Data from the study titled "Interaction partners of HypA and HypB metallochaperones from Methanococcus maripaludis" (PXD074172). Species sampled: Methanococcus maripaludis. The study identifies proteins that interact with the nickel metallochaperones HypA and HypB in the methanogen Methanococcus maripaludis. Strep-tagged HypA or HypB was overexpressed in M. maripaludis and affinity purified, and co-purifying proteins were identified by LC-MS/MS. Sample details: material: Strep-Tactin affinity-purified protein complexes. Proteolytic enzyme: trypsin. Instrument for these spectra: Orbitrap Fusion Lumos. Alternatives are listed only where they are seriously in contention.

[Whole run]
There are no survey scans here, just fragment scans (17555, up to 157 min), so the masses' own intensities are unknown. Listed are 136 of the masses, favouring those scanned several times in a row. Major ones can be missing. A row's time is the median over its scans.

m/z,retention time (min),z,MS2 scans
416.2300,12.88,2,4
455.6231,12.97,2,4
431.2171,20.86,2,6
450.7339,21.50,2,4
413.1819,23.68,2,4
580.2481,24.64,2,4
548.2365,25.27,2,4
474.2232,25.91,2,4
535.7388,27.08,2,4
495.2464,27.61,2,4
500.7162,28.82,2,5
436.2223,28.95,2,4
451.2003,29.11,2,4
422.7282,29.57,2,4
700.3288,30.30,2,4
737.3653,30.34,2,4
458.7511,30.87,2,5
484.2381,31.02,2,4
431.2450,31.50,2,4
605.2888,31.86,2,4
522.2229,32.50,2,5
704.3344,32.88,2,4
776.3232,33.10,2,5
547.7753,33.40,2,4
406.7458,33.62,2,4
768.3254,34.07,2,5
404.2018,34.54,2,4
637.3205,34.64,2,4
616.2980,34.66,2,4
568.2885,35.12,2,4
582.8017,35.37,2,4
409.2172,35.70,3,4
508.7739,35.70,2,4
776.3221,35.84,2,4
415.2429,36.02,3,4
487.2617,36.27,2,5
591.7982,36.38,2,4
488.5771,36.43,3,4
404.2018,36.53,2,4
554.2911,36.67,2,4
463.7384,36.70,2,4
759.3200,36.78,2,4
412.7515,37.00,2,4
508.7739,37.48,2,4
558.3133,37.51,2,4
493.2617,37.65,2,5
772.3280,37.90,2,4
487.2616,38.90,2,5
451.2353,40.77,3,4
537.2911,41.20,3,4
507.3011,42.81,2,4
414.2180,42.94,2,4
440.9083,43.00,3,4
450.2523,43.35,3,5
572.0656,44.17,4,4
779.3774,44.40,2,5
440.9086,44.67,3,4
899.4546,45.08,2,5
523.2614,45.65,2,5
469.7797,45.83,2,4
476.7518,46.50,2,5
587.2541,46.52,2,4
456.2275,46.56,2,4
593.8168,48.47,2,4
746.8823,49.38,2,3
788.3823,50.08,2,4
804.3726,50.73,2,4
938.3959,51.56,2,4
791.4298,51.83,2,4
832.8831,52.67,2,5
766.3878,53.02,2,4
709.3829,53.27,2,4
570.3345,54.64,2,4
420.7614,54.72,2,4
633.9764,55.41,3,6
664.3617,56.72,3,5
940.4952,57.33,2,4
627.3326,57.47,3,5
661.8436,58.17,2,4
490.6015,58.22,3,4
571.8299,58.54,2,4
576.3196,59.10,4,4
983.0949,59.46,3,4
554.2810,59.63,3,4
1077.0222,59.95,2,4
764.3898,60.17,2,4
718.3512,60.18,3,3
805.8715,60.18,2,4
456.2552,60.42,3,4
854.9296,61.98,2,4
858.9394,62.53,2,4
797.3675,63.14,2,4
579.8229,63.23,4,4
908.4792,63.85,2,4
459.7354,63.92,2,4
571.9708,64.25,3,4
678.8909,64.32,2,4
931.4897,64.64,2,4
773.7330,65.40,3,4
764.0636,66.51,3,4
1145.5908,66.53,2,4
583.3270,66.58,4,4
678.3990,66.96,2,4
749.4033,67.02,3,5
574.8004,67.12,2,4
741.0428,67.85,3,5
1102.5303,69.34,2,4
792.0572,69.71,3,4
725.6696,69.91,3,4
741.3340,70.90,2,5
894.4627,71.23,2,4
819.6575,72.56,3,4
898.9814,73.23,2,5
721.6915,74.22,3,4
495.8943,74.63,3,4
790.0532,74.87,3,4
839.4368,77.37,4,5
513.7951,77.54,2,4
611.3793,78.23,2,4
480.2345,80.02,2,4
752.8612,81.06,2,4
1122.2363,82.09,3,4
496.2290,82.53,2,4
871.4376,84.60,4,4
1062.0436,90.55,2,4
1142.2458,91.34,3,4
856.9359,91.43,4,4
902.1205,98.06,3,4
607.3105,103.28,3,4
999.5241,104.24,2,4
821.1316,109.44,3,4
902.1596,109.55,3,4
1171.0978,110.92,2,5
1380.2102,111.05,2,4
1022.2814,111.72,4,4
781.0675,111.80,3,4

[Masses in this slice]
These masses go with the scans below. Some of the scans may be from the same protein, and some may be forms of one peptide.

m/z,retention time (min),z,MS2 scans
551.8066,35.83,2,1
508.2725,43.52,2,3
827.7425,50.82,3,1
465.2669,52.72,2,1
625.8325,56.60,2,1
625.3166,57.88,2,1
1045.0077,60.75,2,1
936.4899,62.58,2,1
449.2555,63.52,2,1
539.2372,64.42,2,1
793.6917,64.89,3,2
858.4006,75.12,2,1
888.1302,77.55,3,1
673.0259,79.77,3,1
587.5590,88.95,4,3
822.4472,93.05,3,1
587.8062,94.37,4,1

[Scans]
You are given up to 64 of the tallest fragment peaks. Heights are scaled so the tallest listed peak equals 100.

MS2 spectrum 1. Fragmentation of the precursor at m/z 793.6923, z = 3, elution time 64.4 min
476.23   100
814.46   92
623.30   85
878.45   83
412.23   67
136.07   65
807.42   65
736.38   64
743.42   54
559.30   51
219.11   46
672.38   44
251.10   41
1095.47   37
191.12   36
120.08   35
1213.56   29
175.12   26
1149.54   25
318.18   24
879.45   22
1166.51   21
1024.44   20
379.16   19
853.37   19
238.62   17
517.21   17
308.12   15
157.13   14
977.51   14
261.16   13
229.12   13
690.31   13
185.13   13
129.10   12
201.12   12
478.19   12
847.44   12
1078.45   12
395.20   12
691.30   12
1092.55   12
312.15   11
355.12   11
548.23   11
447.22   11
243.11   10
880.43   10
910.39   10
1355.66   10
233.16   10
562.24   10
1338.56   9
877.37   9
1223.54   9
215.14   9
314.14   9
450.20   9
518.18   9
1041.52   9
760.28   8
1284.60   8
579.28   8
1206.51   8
Assignments: nothing assigned
Hits: no peptide assigned

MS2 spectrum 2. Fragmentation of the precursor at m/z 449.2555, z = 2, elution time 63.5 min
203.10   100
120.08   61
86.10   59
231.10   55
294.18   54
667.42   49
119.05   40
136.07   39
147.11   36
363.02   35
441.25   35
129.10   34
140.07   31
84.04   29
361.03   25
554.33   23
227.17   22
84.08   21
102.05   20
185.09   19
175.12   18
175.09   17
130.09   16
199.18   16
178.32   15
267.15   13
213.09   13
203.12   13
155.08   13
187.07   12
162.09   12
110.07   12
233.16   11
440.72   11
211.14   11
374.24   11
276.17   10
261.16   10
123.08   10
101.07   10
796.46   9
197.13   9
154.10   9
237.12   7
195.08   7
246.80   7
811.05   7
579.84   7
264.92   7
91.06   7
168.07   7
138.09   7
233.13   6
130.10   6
Assignments: 84.04: Imm-E-H2O | 84.08: Imm-K-NH3 | 86.10: Imm-L/I | 102.05: Imm-E | 120.08: Imm-F | 129.10: y1-H2O | 130.09: y1-NH3 | 147.11: y1 | 199.18: int(LL-CO) | 203.10: a2 | 213.09: b2-H2O | 227.17: int(LL) | 231.10: b2 | 233.16: int(LF-CO) | 261.16: int(LF) | 294.18: y2 | 374.24: int(LLF) | 441.25: y3 | 554.33: y4 | 667.42: y5 | 796.46: y6
Hits: {"TELLFFK": "99%"}

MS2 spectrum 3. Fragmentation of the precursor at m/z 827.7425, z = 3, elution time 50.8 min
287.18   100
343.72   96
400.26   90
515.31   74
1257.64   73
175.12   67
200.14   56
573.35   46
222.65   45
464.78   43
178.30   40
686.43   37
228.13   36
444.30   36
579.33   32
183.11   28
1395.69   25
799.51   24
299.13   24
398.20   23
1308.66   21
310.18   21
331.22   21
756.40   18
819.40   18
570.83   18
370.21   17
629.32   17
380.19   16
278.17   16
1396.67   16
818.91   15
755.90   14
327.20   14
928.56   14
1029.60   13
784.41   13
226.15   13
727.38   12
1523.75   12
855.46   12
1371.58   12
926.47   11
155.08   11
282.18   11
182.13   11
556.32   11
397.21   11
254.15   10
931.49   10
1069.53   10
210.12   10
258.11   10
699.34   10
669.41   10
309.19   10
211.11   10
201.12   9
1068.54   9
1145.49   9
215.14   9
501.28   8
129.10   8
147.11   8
Assignments: 175.12: y1 | 200.14: a2 | 210.12: b2-H2O | 211.11: b2-NH3 | 222.65: y3++ | 228.13: b2 | 258.11: int(EQ) | 278.17: y4-H2O++ | 287.18: y4++ | 309.19: b3-H2O | 310.18: b3-NH3 | 327.20: b3 | 331.22: y2 | 343.72: y5++ | 370.21: int(QLQ) | 397.21: b4-NH3 | 400.26: y6++ | 444.30: y3 | 464.78: y7++ | 515.31: y8++ | 556.32: y4-NH3 | 570.83: y9-NH3++ | 573.35: y4 | 579.33: y9++ | 686.43: y5 | 699.34: b7-H2O | 799.51: y6 | 818.91: y13++ | 928.56: y7 | 1029.60: y8 | 1308.66: y10 | 1395.69: y11 | 1523.75: y12
Hits: {"QVVSSSEQLQSC[Trioxidation]QTEIIELRR": "90%"}

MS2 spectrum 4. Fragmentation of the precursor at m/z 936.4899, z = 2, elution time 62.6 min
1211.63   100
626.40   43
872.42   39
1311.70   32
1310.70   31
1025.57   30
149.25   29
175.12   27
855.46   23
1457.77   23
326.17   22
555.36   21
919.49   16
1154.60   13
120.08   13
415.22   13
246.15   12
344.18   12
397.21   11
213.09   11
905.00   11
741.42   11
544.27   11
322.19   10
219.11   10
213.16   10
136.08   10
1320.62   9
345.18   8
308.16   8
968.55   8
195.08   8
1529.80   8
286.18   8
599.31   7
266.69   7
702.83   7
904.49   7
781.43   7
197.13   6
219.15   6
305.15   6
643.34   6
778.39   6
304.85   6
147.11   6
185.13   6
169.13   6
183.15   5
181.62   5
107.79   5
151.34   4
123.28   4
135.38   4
Assignments: 120.08: Imm-F | 175.12: y1 | 185.13: int(IA) | 213.09: b2-H2O | 213.16: int(VI) | 219.11: int(AF) | 246.15: y2 | 286.18: int(TIA) | 326.17: b3-H2O | 344.18: b3 | 397.21: b4-H2O | 415.22: b4 | 544.27: b5-H2O | 555.36: y5 | 626.40: y6 | 643.34: b6-H2O | 741.42: y7 | 855.46: y8 | 968.55: y9 | 1025.57: y10 | 1154.60: y11 | 1211.63: y12 | 1310.70: y13 | 1311.70: y13 isotope | 1457.77: y14
Hits: {"ETIAFVGEGINDAPVIAR": "99%"}

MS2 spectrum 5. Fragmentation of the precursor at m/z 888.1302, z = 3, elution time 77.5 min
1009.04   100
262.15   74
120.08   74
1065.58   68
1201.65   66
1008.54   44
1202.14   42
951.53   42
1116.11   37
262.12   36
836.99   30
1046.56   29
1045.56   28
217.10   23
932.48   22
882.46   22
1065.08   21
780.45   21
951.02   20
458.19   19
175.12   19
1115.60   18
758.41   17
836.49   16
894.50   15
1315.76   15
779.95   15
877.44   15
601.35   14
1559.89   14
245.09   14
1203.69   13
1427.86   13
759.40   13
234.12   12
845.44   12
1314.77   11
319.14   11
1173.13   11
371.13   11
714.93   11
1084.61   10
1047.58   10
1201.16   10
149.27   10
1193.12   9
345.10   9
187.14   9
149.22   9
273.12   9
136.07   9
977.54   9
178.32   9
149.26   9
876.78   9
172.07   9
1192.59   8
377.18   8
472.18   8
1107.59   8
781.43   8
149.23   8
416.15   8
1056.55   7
Assignments: nothing assigned
Hits: unknown

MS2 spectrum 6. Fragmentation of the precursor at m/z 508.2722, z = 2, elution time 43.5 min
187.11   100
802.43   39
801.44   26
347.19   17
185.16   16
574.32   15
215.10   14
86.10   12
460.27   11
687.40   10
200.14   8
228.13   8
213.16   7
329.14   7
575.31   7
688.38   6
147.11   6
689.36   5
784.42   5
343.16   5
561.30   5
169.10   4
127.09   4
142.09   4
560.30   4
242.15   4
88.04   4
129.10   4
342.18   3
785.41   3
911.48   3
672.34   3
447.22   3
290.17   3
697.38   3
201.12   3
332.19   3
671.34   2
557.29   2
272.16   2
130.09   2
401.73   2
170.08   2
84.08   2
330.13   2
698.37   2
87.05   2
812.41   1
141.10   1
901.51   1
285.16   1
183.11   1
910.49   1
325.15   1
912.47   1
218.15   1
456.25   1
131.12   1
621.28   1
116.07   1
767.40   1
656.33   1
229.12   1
Assignments: 84.08: Imm-K-NH3 | 86.10: Imm-L/I | 87.05: a1 | 88.04: Imm-D | 129.10: y1-H2O | 130.09: y1-NH3 | 147.11: y1 | 329.14: b3 | 557.29: y5-NH3 | 574.32: y5 | 687.40: y6 | 784.42: y7-H2O | 785.41: y7-NH3 | 802.43: y7 | 901.51: y8
Hits: {"NVDLSKPDK": "99%"}

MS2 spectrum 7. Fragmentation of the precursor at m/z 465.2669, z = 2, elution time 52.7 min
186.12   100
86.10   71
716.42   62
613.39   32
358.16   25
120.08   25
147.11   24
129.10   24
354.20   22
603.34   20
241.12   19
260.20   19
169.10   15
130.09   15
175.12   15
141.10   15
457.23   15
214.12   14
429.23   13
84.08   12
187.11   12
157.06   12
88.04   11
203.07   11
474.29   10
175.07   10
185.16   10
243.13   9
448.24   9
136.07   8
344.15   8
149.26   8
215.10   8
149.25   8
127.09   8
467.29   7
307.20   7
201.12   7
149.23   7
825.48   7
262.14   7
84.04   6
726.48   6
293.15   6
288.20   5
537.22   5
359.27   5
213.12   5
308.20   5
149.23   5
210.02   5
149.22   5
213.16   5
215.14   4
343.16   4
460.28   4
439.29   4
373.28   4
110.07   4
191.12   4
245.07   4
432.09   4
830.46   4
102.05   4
Assignments: 84.04: Imm-E-H2O | 84.08: Imm-K-NH3 | 86.10: Imm-L/I | 88.04: Imm-D | 102.05: Imm-E | 129.10: y1-H2O | 130.09: y1-NH3 | 147.11: y1 | 185.16: int(VL-CO) | 186.12: a2 | 187.11: int(DV-CO) | 213.16: int(VL) | 214.12: b2 | 215.10: int(DV) | 215.14: int(LE-CO) | 243.13: int(LE) | 245.07: int(ED) | 260.20: y2 | 344.15: int(EDV) | 358.16: int(LED) | 359.27: y3 | 457.23: int(VLED) | 474.29: y4 | 603.34: y5 | 716.42: y6
Hits: {"NVLEDVIK": "99%"}

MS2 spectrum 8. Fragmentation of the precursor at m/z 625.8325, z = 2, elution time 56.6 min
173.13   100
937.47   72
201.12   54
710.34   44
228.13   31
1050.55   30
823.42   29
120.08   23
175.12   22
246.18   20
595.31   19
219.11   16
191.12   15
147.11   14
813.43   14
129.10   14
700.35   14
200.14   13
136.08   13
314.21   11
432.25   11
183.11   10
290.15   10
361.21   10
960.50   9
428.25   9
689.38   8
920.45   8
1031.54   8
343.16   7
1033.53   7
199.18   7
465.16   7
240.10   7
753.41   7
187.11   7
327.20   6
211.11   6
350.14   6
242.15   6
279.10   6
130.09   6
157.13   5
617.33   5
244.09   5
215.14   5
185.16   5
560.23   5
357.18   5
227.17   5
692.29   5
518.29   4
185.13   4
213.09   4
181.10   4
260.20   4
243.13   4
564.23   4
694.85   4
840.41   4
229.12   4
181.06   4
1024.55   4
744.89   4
Assignments: 129.10: y1-H2O | 130.09: y1-NH3 | 136.08: Imm-Y | 147.11: y1 | 173.13: a2 | 183.11: b2-H2O | 199.18: int(LI-CO) | 200.14: int(IN-CO) | 201.12: b2 | 227.17: int(LI) | 228.13: int(IN) | 229.12: int(ID) | 246.18: y2 | 279.10: int(DY) | 314.21: b3 | 343.16: int(NID) | 350.14: int(DYA) | 361.21: y3 | 428.25: b4 | 432.25: y4 | 465.16: int(DYAD) | 595.31: y5 | 617.33: precursor-NH3++ | 710.34: y6 | 823.42: y7 | 937.47: y8 | 1033.53: y9-NH3 | 1050.55: y9
Hits: {"SLINIDYADVK": "99%"}

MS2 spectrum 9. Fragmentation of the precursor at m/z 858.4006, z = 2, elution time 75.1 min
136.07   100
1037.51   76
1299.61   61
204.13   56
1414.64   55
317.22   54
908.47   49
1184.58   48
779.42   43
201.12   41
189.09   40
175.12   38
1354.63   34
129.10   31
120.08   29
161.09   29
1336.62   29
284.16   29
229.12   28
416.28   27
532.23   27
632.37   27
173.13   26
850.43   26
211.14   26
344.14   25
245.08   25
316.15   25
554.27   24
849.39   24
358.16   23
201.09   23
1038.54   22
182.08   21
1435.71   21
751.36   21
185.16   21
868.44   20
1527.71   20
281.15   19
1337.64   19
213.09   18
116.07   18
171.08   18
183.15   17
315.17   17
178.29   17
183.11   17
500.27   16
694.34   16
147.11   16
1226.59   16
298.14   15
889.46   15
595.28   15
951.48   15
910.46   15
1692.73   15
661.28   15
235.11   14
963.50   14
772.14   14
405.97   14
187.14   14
Assignments: 120.08: Imm-F | 129.10: y1-H2O | 147.11: y1 | 161.09: a2 | 171.08: b2-H2O | 173.13: int(SL-CO) | 183.11: int(SL-H2O) | 189.09: b2 | 201.12: int(SL) | 204.13: y2 | 229.12: int(LD) | 235.11: int(FS) | 284.16: b3-H2O | 316.15: int(SLD) | 317.22: y3 | 344.14: int(LDD) | 416.28: y4 | 532.23: b5 | 632.37: y6 | 661.28: b6-H2O | 779.42: y7 | 849.39: precursor-H2O++ | 908.47: y8 | 1037.51: y9 | 1184.58: y10 | 1299.61: y11 | 1414.64: y12 | 1527.71: y13
Hits: {"TSLDDFEEFSEVLGK": "99%"}

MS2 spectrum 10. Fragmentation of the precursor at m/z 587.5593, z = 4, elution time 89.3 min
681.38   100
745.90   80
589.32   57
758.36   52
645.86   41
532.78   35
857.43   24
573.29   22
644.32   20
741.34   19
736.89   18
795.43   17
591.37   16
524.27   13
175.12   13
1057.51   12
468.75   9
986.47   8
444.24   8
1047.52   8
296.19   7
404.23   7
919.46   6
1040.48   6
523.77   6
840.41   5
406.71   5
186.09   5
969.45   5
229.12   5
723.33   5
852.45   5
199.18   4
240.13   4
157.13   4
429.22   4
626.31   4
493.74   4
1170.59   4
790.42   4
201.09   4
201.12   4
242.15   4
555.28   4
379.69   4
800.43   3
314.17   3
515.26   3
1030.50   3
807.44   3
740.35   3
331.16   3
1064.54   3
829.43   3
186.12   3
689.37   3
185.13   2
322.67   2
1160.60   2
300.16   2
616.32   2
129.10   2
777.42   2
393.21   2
Assignments: 157.13: int(AL-CO) | 175.12: y1 | 185.13: int(AL) | 186.09: int(AN) | 201.09: int(EA) | 201.12: int(DL-CO) | 229.12: int(DL) | 242.15: int(IQ) | 296.19: y4++ | 300.16: int(VEA) | 314.17: int(LEA) | 322.67: b6++ | 331.16: b3 | 379.69: b7++ | 393.21: y9+++ | 404.23: y6++ | 429.22: b8++ | 444.24: b4 | 468.75: y7++ | 493.74: b9++ | 523.77: y8-H2O++ | 524.27: y8-NH3++ | 532.78: y8++ | 555.28: b5-H2O | 573.29: b5 | 589.32: y9++ | 591.37: y4 | 616.32: a6 | 626.31: b6-H2O | 644.32: b6 | 645.86: y10++ | 681.38: y11++ | 689.37: y5-NH3 | 736.89: y12-H2O++ | 740.35: b7-H2O | 741.34: b7-NH3 | 745.90: y12++ | 758.36: b7 | 790.42: y6-NH3 | 795.43: y13++ | 807.44: y6 | 829.43: a8 | 840.41: b8-NH3 | 852.45: y14++ | 857.43: b8 | 919.46: y7-NH3 | 969.45: b9-NH3 | 986.47: b9 | 1040.48: b10-NH3 | 1047.52: y8-NH3 | 1057.51: b10 | 1064.54: y8 | 1160.60: y9-NH3 | 1170.59: b11
Hits: {"KSDLEANVEALIQETDFLRR": "99%"}

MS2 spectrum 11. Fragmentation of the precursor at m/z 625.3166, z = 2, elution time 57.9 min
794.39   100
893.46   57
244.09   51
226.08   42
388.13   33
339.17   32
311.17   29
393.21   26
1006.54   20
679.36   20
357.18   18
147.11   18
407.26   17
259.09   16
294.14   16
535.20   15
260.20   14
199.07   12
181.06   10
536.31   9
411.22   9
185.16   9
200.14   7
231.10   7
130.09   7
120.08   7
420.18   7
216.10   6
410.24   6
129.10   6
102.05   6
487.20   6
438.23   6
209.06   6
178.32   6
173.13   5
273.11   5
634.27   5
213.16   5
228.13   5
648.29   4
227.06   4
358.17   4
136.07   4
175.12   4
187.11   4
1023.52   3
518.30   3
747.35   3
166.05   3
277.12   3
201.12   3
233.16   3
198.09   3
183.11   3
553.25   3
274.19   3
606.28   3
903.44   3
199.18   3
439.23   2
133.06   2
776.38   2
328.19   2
Assignments: nothing assigned
Hits: not identified

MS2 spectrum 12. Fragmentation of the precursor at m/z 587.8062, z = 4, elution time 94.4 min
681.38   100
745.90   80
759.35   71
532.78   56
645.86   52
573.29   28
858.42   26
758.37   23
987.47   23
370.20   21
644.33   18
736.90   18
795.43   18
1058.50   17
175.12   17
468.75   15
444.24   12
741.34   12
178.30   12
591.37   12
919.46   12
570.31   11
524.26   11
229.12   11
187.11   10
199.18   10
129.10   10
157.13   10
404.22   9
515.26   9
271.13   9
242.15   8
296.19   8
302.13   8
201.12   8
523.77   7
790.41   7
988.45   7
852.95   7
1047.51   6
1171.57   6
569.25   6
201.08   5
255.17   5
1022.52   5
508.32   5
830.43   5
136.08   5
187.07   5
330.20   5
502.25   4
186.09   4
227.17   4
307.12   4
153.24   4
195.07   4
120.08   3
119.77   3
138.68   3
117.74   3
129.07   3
Against scan 10, this peptide measures about 0.99 Da heavier. The peaks in common include scan 10's y4++, y6++, y7++, y8++, y10++, y11++, y12++ and y13++. Shifted by that mass, divided by the ion's charge: that scan's b7 to 759.35, b8 to 858.42, b9 to 987.47, b10 to 1058.50, y14++ to 852.95.
Assignments: 120.08: Imm-F | 175.12: y1 | 187.07: int(AN[Deamidated]) | 199.18: int(LI-CO) | 201.08: int(EA) | 201.12: int(DL-CO) | 227.17: int(LI) | 229.12: int(DL) | 242.15: int(IQ) | 296.19: y4++ | 404.22: y6++ | 444.24: b4 | 468.75: y7++ | 523.77: y8-H2O++ | 524.26: y8-NH3++ | 532.78: y8++ | 573.29: b5 | 591.37: y4 | 644.33: b6 | 645.86: y10++ | 681.38: y11++ | 736.90: y12-H2O++ | 741.34: b7-H2O | 745.90: y12++ | 759.35: b7 | 790.41: y6-NH3 | 795.43: y13++ | 830.43: a8 | 852.95: y14++ | 858.42: b8 | 919.46: y7-NH3 | 987.47: b9 | 1058.50: b10
Hits: {"KSDLEAN[Deamidated]VEALIQETDFLRR": "99%"}

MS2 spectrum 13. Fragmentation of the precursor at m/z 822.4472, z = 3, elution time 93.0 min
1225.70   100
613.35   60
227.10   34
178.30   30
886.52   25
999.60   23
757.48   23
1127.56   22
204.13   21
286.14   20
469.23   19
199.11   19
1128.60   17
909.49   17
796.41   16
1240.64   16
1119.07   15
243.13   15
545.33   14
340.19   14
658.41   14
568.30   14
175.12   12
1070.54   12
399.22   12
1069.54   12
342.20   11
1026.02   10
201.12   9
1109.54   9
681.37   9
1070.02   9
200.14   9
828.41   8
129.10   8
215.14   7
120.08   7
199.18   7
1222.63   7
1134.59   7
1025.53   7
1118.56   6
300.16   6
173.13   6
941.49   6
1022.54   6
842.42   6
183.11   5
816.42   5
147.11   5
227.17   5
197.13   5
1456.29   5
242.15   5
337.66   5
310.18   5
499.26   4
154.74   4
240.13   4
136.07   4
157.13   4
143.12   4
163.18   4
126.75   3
Assignments: 129.10: y1-H2O | 147.11: y1 | 199.11: int(PE-CO) | 199.18: int(LL-CO) | 204.13: y2 | 215.14: int(LT) | 227.10: int(PE) | 227.17: int(LL) | 242.15: int(QL) | 243.13: int(LE) | 286.14: b3 | 300.16: int(LEG) | 340.19: int(IPE) | 342.20: int(DLL) | 399.22: b4 | 469.23: int(PELE) | 545.33: y5 | 568.30: int(PELEV) | 613.35: y11++ | 658.41: y6 | 757.48: y7 | 828.41: b8 | 886.52: y8 | 941.49: b9 | 999.60: y9 | 1070.54: b10 | 1109.54: b11-H2O | 1127.56: b11 | 1222.63: b12-H2O | 1225.70: y11 | 1240.64: b12
Hits: {"GDLLTEAQLEGIPELEVIDLIGK": "99%"}

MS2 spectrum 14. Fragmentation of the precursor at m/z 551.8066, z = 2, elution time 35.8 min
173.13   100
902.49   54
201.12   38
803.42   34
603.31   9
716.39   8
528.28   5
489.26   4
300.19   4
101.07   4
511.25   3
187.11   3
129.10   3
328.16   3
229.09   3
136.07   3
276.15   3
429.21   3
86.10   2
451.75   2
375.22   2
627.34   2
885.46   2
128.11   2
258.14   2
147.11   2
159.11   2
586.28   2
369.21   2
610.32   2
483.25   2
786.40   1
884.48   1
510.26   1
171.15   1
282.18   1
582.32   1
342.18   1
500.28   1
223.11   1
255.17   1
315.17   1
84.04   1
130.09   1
Assignments: 129.10: y1-H2O | 130.09: y1-NH3 | 147.11: y1 | 173.13: a2 | 201.12: b2 | 258.14: y5-H2O++ | 282.18: b3-H2O | 300.19: b3 | 315.17: int(TVN) | 451.75: y9++ | 786.40: b8 | 803.42: y8 | 884.48: y9-H2O | 885.46: y9-NH3 | 902.49: y9
Hits: {"VTVNVGDTAVK": "55%", "VTVGKDDIQK": "15%"}

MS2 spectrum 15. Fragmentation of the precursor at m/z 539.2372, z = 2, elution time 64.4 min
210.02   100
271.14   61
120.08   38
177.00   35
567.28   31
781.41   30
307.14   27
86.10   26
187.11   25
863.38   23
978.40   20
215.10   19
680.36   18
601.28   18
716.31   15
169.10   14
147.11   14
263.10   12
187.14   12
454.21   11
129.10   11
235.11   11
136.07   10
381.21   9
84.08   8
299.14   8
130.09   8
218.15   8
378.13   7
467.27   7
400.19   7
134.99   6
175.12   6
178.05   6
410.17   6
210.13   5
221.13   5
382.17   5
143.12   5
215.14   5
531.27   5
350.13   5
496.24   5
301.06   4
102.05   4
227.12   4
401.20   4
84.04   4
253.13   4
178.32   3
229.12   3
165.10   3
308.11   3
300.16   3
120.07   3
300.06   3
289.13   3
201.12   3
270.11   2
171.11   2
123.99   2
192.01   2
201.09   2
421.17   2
Assignments: 84.08: Imm-K-NH3 | 120.08: Imm-F | 129.10: y1-H2O | 130.09: y1-NH3 | 147.11: y1 | 187.11: a2 | 215.10: b2 | 289.13: y2-H2O | 307.14: y2 | 378.13: int(DFD) | 410.17: int(FDF) | 454.21: y3 | 601.28: y4 | 716.31: y5 | 863.38: y6 | 978.40: y7
Hits: {"VDFDFFC[Carbamidomethyl]K": "99%"}

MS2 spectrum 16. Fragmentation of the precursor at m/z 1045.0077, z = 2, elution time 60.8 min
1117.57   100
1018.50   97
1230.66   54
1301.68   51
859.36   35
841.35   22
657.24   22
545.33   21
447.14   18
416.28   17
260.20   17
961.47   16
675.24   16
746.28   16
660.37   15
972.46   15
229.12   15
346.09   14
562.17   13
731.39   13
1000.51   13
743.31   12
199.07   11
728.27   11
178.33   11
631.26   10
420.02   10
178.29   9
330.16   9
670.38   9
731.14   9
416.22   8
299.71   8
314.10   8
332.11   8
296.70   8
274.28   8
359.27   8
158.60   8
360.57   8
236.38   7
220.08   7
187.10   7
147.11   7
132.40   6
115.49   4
Assignments: 147.11: y1 | 229.12: b2 | 260.20: y2 | 314.10: int(DTD-H2O) | 330.16: b3 | 332.11: int(DTD) | 346.09: int(DDD) | 359.27: y3 | 416.28: y4 | 447.14: int(DTDD) | 545.33: y5 | 657.24: b6-H2O | 660.37: y6 | 675.24: b6 | 731.39: y7 | 841.35: b8-H2O | 859.36: b8 | 961.47: y9 | 972.46: b9 | 1018.50: y10 | 1117.57: y11 | 1230.66: y12 | 1301.68: y13
Hits: {"LDTDDDLAIVGTEADEGVIK": "75%"}

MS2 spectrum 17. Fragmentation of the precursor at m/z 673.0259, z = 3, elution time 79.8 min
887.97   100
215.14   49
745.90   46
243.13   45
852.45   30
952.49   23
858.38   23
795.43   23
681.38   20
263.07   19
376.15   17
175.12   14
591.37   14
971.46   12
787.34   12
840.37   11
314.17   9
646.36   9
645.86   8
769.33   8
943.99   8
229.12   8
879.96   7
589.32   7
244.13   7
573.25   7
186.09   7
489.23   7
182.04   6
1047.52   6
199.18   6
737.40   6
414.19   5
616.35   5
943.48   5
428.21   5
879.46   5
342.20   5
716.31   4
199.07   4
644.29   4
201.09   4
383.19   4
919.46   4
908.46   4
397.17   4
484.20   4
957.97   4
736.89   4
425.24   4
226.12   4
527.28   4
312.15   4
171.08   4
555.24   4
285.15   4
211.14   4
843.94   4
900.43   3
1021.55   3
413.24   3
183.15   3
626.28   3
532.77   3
Against scan 10, this peptide measures about 330.15 Da lighter. The peaks in common include scan 10's y4, y8++, y9++, y10++, y11++, y12++, y13++ and y14++. Shifted by that mass: scan 10's b5 to 243.13 (b2 here), b6 to 314.17 (b3 here), b7 to 428.21 (b4 here), b8 to 527.28 (b5 here).
Assignments: 175.12: y1 | 186.09: int(AN) | 201.09: int(EA) | 215.14: a2 | 229.12: int(VE) | 243.13: b2 | 285.15: int(ANV) | 314.17: b3 | 413.24: int(VEAL) | 414.19: int(EANV) | 428.21: b4 | 527.28: b5 | 532.77: y8++ | 589.32: y9++ | 591.37: y4 | 645.86: y10++ | 646.36: y10++ isotope | 681.38: y11++ | 736.89: y12-H2O++ | 737.40: y12-H2O++ isotope | 745.90: y12++ | 795.43: y13++ | 843.94: y14-NH3++ | 852.45: y14++ | 879.46: y15-NH3++ | 879.96: y15-NH3++ isotope | 887.97: y15++ | 919.46: y7-NH3 | 943.48: y16-H2O++ | 943.99: y16-NH3++ | 952.49: y16++ | 1047.52: y8-NH3
Hits: {"LEANVEALIQETDFLRR": "99%"}

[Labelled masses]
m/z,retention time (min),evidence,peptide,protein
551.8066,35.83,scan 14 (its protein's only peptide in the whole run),VTVNVGDTAVK (uncertain),"Molybdate/tungstate import ATP-binding protein WtpC (A0A2L1CBL0), if the peptide is right (rests on one peptide)"
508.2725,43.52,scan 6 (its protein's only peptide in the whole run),NVDLSKPDK,Helicase HerA central domain-containing protein (A0A7J9NZJ9) (rests on one peptide)
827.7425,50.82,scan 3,QVVSSSEQLQSC[Trioxidation]QTEIIELRR,-
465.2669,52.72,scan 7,NVLEDVIK,Cell division protein FtsZ (A0A2L1CBH9)
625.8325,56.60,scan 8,SLINIDYADVK,Cell division protein FtsZ (A0A2L1CBH9)
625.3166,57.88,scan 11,unlabelled,-
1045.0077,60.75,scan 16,LDTDDDLAIVGTEADEGVIK (uncertain),-
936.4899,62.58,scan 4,ETIAFVGEGINDAPVIAR,Cd2+/Zn2+-exporting ATPase (A0A8T4CN26)
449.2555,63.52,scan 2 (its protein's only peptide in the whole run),TELLFFK,alaS (rests on one peptide)
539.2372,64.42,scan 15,VDFDFFC[Carbamidomethyl]K,Replicative DNA helicase Mcm (A0A7J9PMG7)
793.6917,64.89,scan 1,unlabelled,-
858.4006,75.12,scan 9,TSLDDFEEFSEVLGK,Cd2+/Zn2+-exporting ATPase (A0A8T4CN26)
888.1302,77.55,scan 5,unlabelled,-
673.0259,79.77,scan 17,LEANVEALIQETDFLRR,-
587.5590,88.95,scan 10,KSDLEANVEALIQETDFLRR,-
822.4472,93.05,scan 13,GDLLTEAQLEGIPELEVIDLIGK,Replicative DNA helicase Mcm (A0A7J9PMG7)
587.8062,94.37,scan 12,KSDLEAN[Deamidated]VEALIQETDFLRR,-

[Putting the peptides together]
- Scans 4 and 9: 2 peptides of Cd2+/Zn2+-exporting ATPase (HNP85_001656, A0A8T4CN26). These scans cover residues 447-461 and 581-598 of its 691 residues.
- Scans 7 and 8: 2 peptides of Cell division protein FtsZ (ftsZ_1, A0A2L1CBH9). These scans cover residues 103-110 and 219-229 of its 365 residues.
- Scans 13 and 15: 2 peptides of Replicative DNA helicase Mcm (HNP94_001405, A0A7J9PMG7). These scans cover residues 501-508 and 632-654 of its 674 residues.